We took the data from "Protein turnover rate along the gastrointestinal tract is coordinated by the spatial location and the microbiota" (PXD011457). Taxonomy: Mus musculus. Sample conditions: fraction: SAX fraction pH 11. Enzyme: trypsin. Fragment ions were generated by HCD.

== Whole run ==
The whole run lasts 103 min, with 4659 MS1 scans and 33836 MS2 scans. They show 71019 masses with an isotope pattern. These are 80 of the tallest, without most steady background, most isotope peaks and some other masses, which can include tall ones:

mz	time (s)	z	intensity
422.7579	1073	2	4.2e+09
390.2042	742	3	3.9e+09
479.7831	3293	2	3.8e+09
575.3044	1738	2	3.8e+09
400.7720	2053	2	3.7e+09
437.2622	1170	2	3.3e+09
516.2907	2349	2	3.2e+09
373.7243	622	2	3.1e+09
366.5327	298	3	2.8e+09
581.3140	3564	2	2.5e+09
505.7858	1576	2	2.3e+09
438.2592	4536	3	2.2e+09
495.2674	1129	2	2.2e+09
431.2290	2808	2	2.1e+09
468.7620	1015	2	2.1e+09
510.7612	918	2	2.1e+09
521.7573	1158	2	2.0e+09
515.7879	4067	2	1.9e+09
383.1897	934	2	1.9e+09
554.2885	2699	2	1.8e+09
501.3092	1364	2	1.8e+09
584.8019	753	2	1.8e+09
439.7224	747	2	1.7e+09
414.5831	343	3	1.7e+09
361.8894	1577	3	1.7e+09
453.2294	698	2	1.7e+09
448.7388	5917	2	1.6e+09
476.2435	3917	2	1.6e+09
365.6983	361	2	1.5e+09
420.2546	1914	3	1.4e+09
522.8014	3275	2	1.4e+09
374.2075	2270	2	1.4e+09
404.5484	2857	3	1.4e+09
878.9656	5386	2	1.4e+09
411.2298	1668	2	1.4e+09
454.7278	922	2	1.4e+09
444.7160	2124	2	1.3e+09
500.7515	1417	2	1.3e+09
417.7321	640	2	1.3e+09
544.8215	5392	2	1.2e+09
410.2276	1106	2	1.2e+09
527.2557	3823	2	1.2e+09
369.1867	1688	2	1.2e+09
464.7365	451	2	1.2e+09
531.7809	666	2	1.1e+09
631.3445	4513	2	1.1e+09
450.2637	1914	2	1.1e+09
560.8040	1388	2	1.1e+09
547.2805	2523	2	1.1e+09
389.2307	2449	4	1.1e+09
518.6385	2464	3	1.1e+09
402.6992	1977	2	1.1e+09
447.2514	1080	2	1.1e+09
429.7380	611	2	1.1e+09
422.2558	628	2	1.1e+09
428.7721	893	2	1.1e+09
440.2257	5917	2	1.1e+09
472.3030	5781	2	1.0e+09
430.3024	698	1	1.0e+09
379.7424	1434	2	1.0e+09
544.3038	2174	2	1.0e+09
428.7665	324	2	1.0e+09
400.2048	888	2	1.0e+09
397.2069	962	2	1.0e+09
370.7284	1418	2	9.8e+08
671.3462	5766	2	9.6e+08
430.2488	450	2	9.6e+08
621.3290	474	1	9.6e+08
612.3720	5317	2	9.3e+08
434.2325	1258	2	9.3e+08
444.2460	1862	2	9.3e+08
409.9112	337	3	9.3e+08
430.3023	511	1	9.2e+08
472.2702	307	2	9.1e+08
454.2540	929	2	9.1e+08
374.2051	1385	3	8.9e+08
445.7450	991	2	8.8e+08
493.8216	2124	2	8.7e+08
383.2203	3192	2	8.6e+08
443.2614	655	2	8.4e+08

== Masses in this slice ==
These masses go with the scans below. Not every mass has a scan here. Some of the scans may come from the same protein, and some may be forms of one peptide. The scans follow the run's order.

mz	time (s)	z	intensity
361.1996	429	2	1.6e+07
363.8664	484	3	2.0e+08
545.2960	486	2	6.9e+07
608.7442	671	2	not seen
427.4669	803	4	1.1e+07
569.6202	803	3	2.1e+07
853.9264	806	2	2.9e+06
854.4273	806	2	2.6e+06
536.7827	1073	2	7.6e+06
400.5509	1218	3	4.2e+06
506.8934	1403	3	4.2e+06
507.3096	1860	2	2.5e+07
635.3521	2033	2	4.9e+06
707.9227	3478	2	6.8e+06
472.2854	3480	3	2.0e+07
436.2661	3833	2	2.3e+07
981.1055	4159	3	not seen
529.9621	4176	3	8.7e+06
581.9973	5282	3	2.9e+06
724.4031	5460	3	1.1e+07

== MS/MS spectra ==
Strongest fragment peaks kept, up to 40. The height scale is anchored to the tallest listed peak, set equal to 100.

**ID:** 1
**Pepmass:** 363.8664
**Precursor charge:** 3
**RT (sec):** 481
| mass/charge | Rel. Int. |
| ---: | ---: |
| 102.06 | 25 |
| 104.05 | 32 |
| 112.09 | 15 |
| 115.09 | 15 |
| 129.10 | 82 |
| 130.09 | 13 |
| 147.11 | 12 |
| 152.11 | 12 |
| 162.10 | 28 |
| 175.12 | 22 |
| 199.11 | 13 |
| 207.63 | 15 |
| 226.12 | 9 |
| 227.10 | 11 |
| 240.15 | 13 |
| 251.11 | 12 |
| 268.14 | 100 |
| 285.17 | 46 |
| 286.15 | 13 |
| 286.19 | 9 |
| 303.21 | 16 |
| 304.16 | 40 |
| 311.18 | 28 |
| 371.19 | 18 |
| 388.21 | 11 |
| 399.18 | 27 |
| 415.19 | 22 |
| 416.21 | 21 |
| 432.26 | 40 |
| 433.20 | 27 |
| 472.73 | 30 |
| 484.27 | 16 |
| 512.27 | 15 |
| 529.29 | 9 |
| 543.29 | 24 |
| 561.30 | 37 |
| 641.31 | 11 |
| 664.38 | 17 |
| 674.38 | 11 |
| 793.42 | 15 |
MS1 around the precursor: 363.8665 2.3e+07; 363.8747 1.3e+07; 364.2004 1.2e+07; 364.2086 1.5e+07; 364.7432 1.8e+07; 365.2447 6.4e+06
Matches:
#1 QRMLEERK (prob. 99%)
Source protein: NADH dehydrogenase [ubiquinone] 1 beta subcomplex subunit 10 (Ndufb10, Q9DCS9)
Fragment matches:
y1 +K 147.11
y2 +R 303.21
y2^2+ 152.11
y3 +E 432.26
y4 +E 561.30
y5 +L 674.38
b2 +QR 285.17
b3 +M 416.21
b4 +L 529.29
y1-H2O 129.10
y1-NH3 130.09
y2-NH3 286.19
y3-H2O^2+ 207.63
y4-H2O 543.29
b2-NH3 268.14
b3-NH3 399.18
b4-NH3 512.27
b5-NH3 641.31
a3 388.21
internal ER 286.15
internal EER 415.19
imm E 102.06
imm M 104.05
imm R-NH3 112.09

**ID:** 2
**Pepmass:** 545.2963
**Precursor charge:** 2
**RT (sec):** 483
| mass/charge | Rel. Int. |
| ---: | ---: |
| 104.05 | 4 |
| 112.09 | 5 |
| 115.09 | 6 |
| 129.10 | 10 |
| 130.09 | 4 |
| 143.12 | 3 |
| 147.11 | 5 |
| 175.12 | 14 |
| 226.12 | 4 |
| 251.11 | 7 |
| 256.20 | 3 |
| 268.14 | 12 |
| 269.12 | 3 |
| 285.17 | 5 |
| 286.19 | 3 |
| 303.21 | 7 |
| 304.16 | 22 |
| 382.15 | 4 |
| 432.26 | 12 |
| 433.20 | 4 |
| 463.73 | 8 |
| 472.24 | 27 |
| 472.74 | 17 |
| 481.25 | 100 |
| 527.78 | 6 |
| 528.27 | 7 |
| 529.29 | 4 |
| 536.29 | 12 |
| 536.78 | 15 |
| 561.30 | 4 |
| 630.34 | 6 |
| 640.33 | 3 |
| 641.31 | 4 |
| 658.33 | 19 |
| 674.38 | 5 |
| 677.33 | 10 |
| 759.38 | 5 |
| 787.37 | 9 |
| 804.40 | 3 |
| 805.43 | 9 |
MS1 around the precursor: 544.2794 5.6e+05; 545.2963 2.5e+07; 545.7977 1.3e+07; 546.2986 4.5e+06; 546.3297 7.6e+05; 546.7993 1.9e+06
Same neutral mass as scan 1, in a different charge state and at about the same time. Recurring here: scan 1's b2, b4, y1, y2, y3, y4 and y5.
Matches:
#1 QRMLEERK (prob. 99%)
Source protein: NADH dehydrogenase [ubiquinone] 1 beta subcomplex subunit 10 (Ndufb10, Q9DCS9)
Fragment matches:
y1 +K 147.11
y2 +R 303.21
y3 +E 432.26
y4 +E 561.30
y5 +L 674.38
y6 +M 805.43
b2 +QR 285.17
b4 +ML 529.29
b5 +E 658.33
b6 +E 787.37
b7^2+ +R 472.24
y1-H2O 129.10
y1-NH3 130.09
y2-NH3 286.19
b2-NH3 268.14
b5-H2O 640.33
b5-NH3 641.31
b7-NH3^2+ 463.73
a5 630.34
a6 759.38
prec-H2O^2+ 536.29
prec-NH3^2+ 536.78
imm M 104.05
imm R-NH3 112.09

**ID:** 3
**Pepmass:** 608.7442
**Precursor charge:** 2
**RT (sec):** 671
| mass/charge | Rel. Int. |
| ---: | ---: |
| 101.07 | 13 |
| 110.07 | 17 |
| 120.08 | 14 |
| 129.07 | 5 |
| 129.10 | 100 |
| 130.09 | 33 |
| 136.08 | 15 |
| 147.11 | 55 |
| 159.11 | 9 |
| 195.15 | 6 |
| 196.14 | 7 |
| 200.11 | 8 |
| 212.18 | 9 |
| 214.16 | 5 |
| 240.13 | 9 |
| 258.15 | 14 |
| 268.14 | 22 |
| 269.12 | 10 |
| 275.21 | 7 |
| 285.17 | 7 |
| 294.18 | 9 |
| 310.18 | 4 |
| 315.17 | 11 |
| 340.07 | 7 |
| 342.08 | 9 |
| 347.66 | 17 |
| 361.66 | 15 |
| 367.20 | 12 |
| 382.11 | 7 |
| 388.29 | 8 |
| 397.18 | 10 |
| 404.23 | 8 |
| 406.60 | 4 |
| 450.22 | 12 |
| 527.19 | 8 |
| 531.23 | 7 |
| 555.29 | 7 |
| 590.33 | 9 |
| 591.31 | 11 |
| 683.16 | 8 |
Matches: unassigned

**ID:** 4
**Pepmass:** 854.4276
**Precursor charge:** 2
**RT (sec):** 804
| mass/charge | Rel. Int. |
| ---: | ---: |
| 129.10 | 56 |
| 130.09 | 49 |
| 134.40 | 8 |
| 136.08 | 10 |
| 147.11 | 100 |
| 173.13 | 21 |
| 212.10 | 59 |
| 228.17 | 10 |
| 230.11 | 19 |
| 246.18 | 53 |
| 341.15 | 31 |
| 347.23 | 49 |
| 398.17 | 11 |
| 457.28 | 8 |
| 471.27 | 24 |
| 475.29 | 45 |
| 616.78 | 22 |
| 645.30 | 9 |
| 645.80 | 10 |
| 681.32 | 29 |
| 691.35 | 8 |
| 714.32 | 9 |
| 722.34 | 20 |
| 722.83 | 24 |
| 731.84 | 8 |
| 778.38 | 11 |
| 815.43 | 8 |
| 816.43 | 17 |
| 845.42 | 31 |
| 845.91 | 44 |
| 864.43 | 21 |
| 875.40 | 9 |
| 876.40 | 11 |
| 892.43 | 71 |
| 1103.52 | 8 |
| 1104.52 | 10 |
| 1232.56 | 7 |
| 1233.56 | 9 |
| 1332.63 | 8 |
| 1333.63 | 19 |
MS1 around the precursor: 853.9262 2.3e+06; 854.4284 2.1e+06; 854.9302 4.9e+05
Matches:
#1 RKGEGYSNPNEGATVK picked at isotope +1 (prob. 99%)
Source protein: Peptidyl-prolyl cis-trans isomerase FKBP5 (Fkbp5, Q64378)
Fragment matches:
y1 +K 147.11
y2 +V 246.18
y3 +T 347.23
y5 +GA 475.29
y8 +PNE 815.43
b4 471.27
b6 +GY 691.35
b7 +S 778.38
b8 +N 892.43
b10 +PN 1103.52
b11 +E 1232.56
b11^2+ 616.78
b12^2+ +G 645.30
y1-H2O 129.10
y1-NH3 130.09
y2-H2O 228.17
y5-H2O 457.28
b8-NH3 875.40
b14-H2O^2+ 722.34
a8 864.43
prec-NH3^2+ 845.42
internal NP 212.10
internal GAT 230.11
internal PNE 341.15
internal PNEG 398.17
imm Y 136.08
b12^2+ isotope 645.80
b14-H2O^2+ isotope 722.83
y8 isotope 816.43
prec-NH3^2+ isotope 845.91
b8-NH3 isotope 876.40
b10 isotope 1104.52
b11 isotope 1233.56

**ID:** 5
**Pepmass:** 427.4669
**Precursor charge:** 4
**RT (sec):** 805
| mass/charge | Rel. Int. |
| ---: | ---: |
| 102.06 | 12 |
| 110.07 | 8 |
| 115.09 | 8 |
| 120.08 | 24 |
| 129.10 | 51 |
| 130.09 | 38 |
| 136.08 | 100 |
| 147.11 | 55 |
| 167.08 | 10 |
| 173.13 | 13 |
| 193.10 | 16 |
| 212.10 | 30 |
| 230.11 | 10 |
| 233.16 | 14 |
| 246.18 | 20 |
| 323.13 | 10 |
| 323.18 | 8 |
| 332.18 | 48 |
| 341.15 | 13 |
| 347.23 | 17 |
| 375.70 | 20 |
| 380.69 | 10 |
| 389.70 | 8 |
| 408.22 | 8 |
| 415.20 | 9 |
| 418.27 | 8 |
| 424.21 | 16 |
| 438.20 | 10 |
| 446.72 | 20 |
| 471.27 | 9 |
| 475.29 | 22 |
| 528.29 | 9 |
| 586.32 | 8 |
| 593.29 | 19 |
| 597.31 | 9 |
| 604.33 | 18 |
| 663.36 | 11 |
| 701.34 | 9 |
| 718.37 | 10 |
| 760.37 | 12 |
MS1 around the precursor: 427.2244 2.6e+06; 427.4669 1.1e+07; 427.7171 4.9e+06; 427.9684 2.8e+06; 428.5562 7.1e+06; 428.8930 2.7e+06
Matches:
#1 RKGEGYSNPNEGATVK (prob. 99%)
Source protein: Peptidyl-prolyl cis-trans isomerase FKBP5 (Fkbp5, Q64378)
Fragment matches:
y1 +K 147.11
y2 +V 246.18
y3 +T 347.23
y4 +A 418.27
y5 +G 475.29
y6 +E 604.33
y7 +N 718.37
y8^2+ +P 408.22
b4 471.27
b5 +G 528.29
b7^2+ +YS 389.70
b8^2+ +N 446.72
y1-H2O 129.10
y1-NH3 130.09
y6-H2O 586.32
y7-NH3 701.34
b7-H2O 760.37
b7-H2O^2+ 380.69
b8-NH3^2+ 438.20
internal NP 212.10
internal GAT 230.11
internal PNE-H2O 323.13
internal PNE 341.15
imm E 102.06
imm Y 136.08

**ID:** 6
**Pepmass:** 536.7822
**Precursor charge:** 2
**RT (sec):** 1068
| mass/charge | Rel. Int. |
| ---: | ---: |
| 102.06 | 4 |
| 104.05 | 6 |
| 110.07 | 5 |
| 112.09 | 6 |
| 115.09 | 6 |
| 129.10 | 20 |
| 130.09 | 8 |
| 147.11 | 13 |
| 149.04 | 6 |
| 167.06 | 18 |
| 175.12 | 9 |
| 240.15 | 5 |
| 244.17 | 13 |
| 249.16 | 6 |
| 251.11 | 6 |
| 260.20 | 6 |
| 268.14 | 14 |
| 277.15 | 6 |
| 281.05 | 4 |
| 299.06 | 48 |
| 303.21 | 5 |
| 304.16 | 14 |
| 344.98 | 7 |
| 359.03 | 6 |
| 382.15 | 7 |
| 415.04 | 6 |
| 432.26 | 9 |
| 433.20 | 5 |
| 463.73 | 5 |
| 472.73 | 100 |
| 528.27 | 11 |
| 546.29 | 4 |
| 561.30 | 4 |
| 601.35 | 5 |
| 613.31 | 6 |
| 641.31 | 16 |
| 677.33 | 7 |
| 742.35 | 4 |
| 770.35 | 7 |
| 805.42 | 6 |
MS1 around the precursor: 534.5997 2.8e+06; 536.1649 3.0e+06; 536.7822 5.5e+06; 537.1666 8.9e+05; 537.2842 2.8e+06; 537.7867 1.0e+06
Against scan 1, this peptide measures about 17.03 Da lighter. Recurring here: that scan's y1, y2, y3 and y4. Shifted by that mass: scan 1's b2 to 268.14.
Matches:
#1 (pyro)-QRMLEERK (prob. 99%)
Source protein: NADH dehydrogenase [ubiquinone] 1 beta subcomplex subunit 10 (Ndufb10, Q9DCS9)
Fragment matches:
y1 +K 147.11
y2 +R 303.21
y3 +E 432.26
y4 +E 561.30
y6 +ML 805.42
b2 +(pyro)-QR 268.14
b5 +MLE 641.31
b6 +E 770.35
b7^2+ +R 463.73
y1-H2O 129.10
y1-NH3 130.09
b2-NH3 251.11
b3-NH3 382.15
a2 240.15
a5 613.31
a6 742.35
prec-NH3^2+ 528.27
imm E 102.06
imm M 104.05
imm R-NH3 112.09

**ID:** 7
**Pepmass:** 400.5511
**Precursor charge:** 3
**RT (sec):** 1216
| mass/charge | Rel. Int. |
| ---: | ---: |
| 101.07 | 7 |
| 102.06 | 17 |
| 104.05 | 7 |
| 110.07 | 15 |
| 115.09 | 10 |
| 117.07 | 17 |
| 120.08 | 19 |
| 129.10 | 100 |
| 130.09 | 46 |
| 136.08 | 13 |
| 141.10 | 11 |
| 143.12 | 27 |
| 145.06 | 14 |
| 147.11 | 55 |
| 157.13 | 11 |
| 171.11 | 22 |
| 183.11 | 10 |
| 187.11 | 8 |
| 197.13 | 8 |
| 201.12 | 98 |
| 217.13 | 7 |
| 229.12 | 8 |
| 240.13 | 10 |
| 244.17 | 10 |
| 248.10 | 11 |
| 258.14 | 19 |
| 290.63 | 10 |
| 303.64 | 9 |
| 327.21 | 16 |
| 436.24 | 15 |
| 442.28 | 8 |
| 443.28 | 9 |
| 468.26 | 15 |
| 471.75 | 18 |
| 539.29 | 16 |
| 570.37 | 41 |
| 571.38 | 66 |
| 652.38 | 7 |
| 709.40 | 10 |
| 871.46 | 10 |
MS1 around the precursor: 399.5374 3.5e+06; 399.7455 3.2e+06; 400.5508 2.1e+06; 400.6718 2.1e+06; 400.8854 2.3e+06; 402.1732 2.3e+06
Matches:
#1 SGLAPRVDQEK (prob. 90%)
Source protein: Peroxisomal membrane protein 11B (Pex11b, Q9Z210)
Fragment matches:
y1 +K 147.11
y7 871.46
y7^2+ 436.24
y8^2+ +A 471.75
b2 +SG 145.06
b3 +L 258.14
y1-H2O 129.10
y1-NH3 130.09
b3-H2O 240.13
a2 117.07
internal PRVD 468.26
imm Q 101.07
imm E 102.06

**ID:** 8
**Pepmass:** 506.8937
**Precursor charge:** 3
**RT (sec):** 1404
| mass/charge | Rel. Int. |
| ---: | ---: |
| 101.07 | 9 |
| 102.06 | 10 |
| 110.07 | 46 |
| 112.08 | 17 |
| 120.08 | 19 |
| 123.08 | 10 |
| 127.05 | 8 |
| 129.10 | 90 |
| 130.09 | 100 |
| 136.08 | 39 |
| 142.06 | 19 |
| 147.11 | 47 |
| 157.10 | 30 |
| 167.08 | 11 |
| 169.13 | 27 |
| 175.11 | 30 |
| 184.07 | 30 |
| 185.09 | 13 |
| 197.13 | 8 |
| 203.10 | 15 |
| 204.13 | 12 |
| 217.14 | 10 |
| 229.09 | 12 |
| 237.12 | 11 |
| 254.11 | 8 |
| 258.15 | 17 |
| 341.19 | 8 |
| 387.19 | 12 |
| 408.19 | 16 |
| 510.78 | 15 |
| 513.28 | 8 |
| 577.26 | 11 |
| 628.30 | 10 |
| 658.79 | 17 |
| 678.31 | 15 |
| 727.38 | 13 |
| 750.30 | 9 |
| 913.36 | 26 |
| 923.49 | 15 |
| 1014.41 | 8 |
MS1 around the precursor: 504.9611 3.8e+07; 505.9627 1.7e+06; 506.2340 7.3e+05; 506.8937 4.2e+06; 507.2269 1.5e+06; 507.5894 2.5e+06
Matches:
#1 TTYNRFC(cam)GDQEK (prob. 90%)
Source protein: GDP-fucose protein O-fucosyltransferase 2 (Pofut2, Q8VHI3)
Fragment matches:
y1 +K 147.11
y9^2+ 577.26
y10^2+ +Y 658.79
b2 +TT 203.10
y1-H2O 129.10
y1-NH3 130.09
y2-H2O 258.15
y3-NH3 387.19
b2-H2O 185.09
a2 175.11
imm Q 101.07
imm E 102.06
imm F 120.08
imm Y 136.08

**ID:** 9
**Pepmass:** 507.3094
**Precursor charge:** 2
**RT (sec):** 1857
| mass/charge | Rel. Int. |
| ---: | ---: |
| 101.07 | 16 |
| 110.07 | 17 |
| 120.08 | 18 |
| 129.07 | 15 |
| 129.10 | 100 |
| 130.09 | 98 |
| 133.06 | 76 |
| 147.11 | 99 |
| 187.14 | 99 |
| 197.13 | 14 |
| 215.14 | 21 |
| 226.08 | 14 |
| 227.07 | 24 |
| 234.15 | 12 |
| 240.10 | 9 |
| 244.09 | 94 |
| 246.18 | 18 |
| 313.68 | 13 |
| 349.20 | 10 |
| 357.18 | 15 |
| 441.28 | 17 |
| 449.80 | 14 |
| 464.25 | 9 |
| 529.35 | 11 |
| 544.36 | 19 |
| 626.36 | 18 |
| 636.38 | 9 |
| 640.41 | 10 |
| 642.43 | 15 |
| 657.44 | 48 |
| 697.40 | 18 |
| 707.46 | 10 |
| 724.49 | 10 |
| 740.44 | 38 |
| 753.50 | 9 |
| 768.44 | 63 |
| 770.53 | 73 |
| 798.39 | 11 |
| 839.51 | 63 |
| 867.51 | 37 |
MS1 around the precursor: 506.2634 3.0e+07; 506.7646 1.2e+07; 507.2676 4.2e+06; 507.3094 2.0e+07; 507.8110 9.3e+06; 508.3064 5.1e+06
Matches:
#1 DQLIRAAVK (prob. 99%)
Source protein: ATP synthase mitochondrial F1 complex assembly factor 2 (Atpaf2, Q91YY4)
Fragment matches:
y1 +K 147.11
y2 +V 246.18
y5 +RAA 544.36
y6 +I 657.44
y7 +L 770.53
y8^2+ +Q 449.80
b2 +DQ 244.09
b3 +L 357.18
b5 +IR 626.36
b5^2+ 313.68
b6 +A 697.40
b6^2+ 349.20
b7 +A 768.44
b8 +V 867.51
y1-H2O 129.10
y1-NH3 130.09
y6-NH3 640.41
y7-NH3 753.50
y8-NH3^2+ 441.28
b2-H2O 226.08
b2-NH3 227.07
a7 740.44
a8 839.51
imm Q 101.07

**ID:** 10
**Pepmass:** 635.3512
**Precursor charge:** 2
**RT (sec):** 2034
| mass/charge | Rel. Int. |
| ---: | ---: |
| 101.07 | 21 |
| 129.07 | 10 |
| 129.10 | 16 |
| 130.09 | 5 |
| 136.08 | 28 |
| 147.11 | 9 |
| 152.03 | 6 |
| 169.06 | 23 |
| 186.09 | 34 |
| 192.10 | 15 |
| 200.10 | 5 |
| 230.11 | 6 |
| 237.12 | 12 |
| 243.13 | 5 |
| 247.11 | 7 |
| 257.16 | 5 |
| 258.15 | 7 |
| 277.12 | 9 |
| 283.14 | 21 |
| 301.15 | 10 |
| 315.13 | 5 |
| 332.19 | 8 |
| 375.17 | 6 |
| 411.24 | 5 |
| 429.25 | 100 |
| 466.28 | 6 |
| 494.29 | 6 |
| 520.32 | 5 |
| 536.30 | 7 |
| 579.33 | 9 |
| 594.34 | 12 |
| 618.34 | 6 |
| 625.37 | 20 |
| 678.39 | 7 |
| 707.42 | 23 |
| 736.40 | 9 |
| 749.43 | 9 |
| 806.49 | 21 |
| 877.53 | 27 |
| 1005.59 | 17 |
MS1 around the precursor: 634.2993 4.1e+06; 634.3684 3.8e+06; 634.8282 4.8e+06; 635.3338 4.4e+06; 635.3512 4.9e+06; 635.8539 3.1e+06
Matches:
#1 YTQAVIQYRK (prob. 99%)
Source protein: Peptidyl-prolyl cis-trans isomerase FKBP5 (Fkbp5, Q64378)
Fragment matches:
y1 +K 147.11
y3 +YR 466.28
y4 +Q 594.34
y5 +I 707.42
y6 +V 806.49
y7 +A 877.53
y8 +Q 1005.59
y1-H2O 129.10
y1-NH3 130.09
b2-H2O 247.11
b3-H2O 375.17
a2 237.12
internal TQA-H2O 283.14
internal TQA 301.15
imm Q 101.07
imm Y 136.08

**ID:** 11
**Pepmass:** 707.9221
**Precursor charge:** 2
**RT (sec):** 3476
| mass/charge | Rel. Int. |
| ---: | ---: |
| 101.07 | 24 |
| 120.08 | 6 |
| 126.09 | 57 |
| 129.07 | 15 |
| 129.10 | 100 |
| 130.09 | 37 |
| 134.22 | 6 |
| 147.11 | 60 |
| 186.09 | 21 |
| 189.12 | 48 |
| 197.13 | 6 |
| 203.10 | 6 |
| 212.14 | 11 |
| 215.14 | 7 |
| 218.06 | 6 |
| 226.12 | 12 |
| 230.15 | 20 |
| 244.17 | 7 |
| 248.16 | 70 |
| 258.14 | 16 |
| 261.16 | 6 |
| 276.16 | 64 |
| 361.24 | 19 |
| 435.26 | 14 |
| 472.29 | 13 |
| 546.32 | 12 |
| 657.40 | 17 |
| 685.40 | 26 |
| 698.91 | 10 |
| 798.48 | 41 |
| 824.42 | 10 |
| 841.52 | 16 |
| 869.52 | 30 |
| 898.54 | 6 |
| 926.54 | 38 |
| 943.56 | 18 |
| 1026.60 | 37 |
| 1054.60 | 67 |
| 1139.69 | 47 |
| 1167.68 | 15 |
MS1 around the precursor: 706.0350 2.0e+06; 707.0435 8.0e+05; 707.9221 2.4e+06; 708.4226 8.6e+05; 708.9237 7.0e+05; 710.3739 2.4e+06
Matches:
#1 TTLRGGVLAGQLTK (prob. 99%)
Source protein: Lysophosphatidic acid phosphatase type 6 (Acp6, Q8BP40)
Fragment matches:
y1 +K 147.11
y2 +T 248.16
y3 +L 361.24
y5 +GQ 546.32
y10 943.56
y13^2+ +TLR 657.40
b2 +TT 203.10
b4 +LR 472.29
b7 +GGV 685.40
b8 +L 798.48
b9 +A 869.52
b9^2+ 435.26
b10 +G 926.54
b11 +Q 1054.60
b12 +L 1167.68
y1-H2O 129.10
y1-NH3 130.09
y2-H2O 230.15
a9 841.52
a10 898.54
a11 1026.60
a12 1139.69
prec-H2O^2+ 698.91
internal AG 129.07
internal GQ 186.09
internal TL-H2O 197.13
internal TL 215.14
imm Q 101.07

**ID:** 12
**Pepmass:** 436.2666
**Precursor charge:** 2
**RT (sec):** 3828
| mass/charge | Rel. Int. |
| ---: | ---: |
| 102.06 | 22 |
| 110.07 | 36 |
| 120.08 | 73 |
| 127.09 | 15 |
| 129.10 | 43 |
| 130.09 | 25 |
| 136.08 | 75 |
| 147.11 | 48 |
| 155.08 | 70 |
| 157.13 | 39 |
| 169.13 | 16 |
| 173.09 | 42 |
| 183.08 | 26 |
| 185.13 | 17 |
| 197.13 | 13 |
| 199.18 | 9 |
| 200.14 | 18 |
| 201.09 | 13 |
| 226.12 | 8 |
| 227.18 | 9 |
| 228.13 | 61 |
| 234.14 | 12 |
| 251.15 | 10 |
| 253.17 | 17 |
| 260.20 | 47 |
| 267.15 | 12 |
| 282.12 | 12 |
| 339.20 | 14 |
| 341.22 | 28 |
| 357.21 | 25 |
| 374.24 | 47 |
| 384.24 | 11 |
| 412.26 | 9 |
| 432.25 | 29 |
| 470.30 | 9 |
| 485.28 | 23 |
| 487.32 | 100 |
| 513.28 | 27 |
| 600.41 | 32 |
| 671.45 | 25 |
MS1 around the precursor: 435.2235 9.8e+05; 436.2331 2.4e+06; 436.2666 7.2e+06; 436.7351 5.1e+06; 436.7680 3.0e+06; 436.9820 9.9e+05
Matches:
#1 EAALLNLK (prob. 99%)
Source protein: Large ribosomal subunit protein mL44 (Mrpl44, Q9CY73)
Fragment matches:
y1 +K 147.11
y2 +L 260.20
y3 +N 374.24
y4 +L 487.32
y5 +L 600.41
y6 +A 671.45
b2 +EA 201.09
y1-H2O 129.10
y1-NH3 130.09
y3-NH3 357.21
y4-NH3 470.30
b2-H2O 183.08
a1 102.06
a2 173.09
internal LLN 341.22
internal ALLN 412.26

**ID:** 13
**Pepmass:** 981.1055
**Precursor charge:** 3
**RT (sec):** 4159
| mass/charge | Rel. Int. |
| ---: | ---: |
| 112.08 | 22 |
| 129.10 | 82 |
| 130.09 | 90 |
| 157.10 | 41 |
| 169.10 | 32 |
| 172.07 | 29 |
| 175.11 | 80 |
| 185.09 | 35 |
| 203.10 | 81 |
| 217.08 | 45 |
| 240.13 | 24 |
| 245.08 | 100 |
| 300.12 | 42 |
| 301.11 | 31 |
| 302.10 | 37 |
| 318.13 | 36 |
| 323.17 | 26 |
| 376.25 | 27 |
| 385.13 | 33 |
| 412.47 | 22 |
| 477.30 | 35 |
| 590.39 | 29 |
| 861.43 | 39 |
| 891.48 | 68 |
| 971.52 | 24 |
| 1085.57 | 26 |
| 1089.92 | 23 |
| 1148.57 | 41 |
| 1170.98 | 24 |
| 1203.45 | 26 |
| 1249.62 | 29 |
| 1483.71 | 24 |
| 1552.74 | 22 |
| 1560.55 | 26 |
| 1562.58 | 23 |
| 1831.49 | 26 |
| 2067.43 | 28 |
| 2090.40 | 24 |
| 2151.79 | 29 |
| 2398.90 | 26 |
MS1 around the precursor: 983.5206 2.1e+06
Matches:
#1 TTDEGTSNNGENPAATMTEQGEDITTKK picked at isotope +1 (prob. 80%)
#2 TTDEGTSNN(deam)GENPAATMTEQGEDITTKK (prob. 5%)
Source protein: Peptidyl-prolyl cis-trans isomerase FKBP5 (Fkbp5, Q64378)
Fragment matches (first sequence):
y3 +TKK 376.25
y4 +T 477.30
y5 +I 590.39
y8 +GED 891.48
y10 +EQ 1148.57
y11 +T 1249.62
y14 +ATM 1552.74
b2 +TT 203.10
b3 +D 318.13
y1-H2O 129.10
y1-NH3 130.09
b2-H2O 185.09
b3-H2O 300.12
b12-NH3 1203.45
a2 175.11
internal PA 169.10
internal NG 172.07
internal TD 217.08
internal PAA 240.13
internal DE 245.08
internal NGE 301.11
internal DEG 302.10

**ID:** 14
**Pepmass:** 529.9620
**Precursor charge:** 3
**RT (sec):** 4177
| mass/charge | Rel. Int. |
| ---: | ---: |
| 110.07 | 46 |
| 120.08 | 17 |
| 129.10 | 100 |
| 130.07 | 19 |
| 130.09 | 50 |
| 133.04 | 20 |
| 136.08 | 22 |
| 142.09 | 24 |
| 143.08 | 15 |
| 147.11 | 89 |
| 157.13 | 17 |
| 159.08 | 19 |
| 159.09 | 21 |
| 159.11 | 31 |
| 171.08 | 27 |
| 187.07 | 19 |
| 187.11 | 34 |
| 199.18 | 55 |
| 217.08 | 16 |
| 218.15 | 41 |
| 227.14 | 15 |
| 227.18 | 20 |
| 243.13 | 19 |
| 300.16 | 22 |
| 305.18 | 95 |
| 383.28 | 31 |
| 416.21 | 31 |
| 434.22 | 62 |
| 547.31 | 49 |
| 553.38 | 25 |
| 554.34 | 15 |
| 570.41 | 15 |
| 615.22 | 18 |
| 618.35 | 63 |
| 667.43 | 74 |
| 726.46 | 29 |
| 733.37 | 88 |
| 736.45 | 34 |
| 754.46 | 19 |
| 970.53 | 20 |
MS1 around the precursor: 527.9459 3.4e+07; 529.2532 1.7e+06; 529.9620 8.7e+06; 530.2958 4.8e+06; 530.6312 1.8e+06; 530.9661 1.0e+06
Matches:
#1 LLRLGNSTDALESAK (prob. 99%)
Source protein: Peroxisomal membrane protein 11B (Pex11b, Q9Z210)
Fragment matches:
y1 +K 147.11
y2 +A 218.15
y3 +S 305.18
y4 +E 434.22
y5 +L 547.31
y6 +A 618.35
y7 +D 733.37
b2 +LL 227.18
b3 +R 383.28
b5 +LG 553.38
b6 +N 667.43
b7 +S 754.46
b9 +TD 970.53
y1-H2O 129.10
y1-NH3 130.09
y4-H2O 416.21
b7-H2O 736.45
a2 199.18
a7 726.46
internal SA 159.08
internal DA 187.07
internal TD 217.08
internal LE 243.13
internal DAL 300.16

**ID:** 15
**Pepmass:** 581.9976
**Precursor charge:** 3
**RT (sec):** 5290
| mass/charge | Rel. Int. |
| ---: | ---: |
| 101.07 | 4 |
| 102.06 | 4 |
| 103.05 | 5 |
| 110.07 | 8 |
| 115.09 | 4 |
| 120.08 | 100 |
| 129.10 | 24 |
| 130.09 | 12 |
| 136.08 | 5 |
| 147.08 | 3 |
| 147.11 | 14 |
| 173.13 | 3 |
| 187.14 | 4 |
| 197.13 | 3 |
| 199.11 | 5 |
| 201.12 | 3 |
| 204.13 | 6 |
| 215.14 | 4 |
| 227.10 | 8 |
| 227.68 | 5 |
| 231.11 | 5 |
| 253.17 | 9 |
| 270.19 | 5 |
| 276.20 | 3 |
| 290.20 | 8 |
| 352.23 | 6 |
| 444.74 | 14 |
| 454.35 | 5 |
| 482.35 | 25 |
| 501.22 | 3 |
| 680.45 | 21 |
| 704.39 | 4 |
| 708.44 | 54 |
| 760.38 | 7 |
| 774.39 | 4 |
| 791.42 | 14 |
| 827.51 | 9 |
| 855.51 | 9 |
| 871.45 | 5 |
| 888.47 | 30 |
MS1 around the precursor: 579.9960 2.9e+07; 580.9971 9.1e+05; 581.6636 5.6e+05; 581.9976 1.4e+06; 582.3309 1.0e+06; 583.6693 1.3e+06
Matches:
#1 LRVLPEFPSC(cam)RQLK picked at isotope +1 (prob. 99%)
Source protein: Leucine-rich repeat-containing protein 40 (Lrrc40, Q9CRC8)
Fragment matches:
y1 +K 147.11
y5 704.39
y6 +S 791.42
y7 +P 888.47
y7^2+ 444.74
b2 +LR 270.19
b4 +VL 482.35
b5^2+ +P 290.20
b6 +E 708.44
b7 +F 855.51
y1-H2O 129.10
y1-NH3 130.09
y6-NH3 774.39
y7-NH3 871.45
b2-NH3 253.17
b3-NH3 352.23
a4 454.35
a6 680.45
a7 827.51
internal PE-CO 199.11
internal PE 227.10
internal PSC(cam)R 501.22
imm Q 101.07
imm E 102.06
imm F 120.08

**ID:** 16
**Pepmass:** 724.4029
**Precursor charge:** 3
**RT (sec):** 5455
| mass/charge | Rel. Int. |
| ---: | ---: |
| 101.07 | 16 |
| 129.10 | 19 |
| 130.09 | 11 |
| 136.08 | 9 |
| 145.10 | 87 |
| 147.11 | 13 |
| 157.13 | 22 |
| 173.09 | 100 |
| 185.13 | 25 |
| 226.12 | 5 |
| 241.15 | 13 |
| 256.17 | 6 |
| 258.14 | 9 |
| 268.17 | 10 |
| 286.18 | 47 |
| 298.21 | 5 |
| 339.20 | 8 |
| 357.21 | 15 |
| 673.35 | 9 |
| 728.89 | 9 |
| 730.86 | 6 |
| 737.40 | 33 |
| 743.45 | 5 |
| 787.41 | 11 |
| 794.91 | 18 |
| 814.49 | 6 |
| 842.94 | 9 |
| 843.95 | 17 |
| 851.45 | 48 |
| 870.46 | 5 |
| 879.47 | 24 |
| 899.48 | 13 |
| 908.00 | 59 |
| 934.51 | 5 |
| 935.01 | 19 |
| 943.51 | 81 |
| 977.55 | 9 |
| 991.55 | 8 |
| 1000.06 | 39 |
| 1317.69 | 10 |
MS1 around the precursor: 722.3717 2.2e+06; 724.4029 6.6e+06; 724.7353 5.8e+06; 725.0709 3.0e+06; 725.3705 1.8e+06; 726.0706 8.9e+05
Matches:
#1 TALALLDRPNEYAARQLQK (prob. 99%)
Source protein: Annexin A13 (Anxa13, Q99JG3)
Fragment matches:
y1 +K 147.11
y6 743.45
y7 +A 814.49
y8 +Y 977.55
y11 +PNE 1317.69
y12^2+ +R 737.40
y13^2+ +D 794.91
y14^2+ +L 851.45
y15^2+ +L 908.00
y16^2+ +A 943.51
y17^2+ +L 1000.06
b2 +TA 173.09
b3 +L 286.18
b4 +A 357.21
y1-H2O 129.10
y1-NH3 130.09
y2-NH3 258.14
y12-NH3^2+ 728.89
y14-NH3^2+ 842.94
y15-NH3^2+ 899.48
y16-H2O^2+ 934.51
y16-NH3^2+ 935.01
y17-NH3^2+ 991.55
b3-H2O 268.17
b4-H2O 339.20
a2 145.10
internal AL-CO 157.13
internal AL 185.13
internal ALA 256.17
internal LAL 298.21
imm Q 101.07
imm Y 136.08

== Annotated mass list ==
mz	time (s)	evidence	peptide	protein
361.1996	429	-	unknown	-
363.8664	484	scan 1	QRMLEERK	Ndufb10
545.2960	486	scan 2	QRMLEERK	Ndufb10
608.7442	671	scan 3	unknown	-
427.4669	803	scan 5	RKGEGYSNPNEGATVK	Fkbp5
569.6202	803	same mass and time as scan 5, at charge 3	RKGEGYSNPNEGATVK	Fkbp5
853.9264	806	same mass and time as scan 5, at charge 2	RKGEGYSNPNEGATVK	Fkbp5
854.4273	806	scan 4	RKGEGYSNPNEGATVK picked at isotope +1	Fkbp5
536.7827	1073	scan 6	(pyro)-QRMLEERK	Ndufb10
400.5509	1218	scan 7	SGLAPRVDQEK	Pex11b
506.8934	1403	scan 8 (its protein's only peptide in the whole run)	TTYNRFC(cam)GDQEK	Pofut2 (rests on one peptide)
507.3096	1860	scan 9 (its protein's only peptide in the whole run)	DQLIRAAVK	Atpaf2 (rests on one peptide)
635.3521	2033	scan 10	YTQAVIQYRK	Fkbp5
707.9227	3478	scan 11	TTLRGGVLAGQLTK	Acp6
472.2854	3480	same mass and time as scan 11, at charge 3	TTLRGGVLAGQLTK	Acp6
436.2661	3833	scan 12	EAALLNLK	Mrpl44
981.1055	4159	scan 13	TTDEGTSNNGENPAATMTEQGEDITTKK picked at isotope +1 (uncertain)	Fkbp5
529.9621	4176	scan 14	LLRLGNSTDALESAK	Pex11b
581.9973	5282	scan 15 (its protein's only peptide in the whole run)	LRVLPEFPSC(cam)RQLK picked at isotope +1	Lrrc40 (rests on one peptide)
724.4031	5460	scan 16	TALALLDRPNEYAARQLQK	Anxa13

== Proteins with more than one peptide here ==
- Scans 4, 5, 10 and 13: 3 peptides of Peptidyl-prolyl cis-trans isomerase FKBP5 (Fkbp5, Q64378). These scans cover residues 2-29, 154-169 and 284-293 of its 456 residues.
- Scans 7 and 14: 2 peptides of Peroxisomal membrane protein 11B (Pex11b, Q9Z210). These scans cover residues 58-72 and 108-118 of its 259 residues.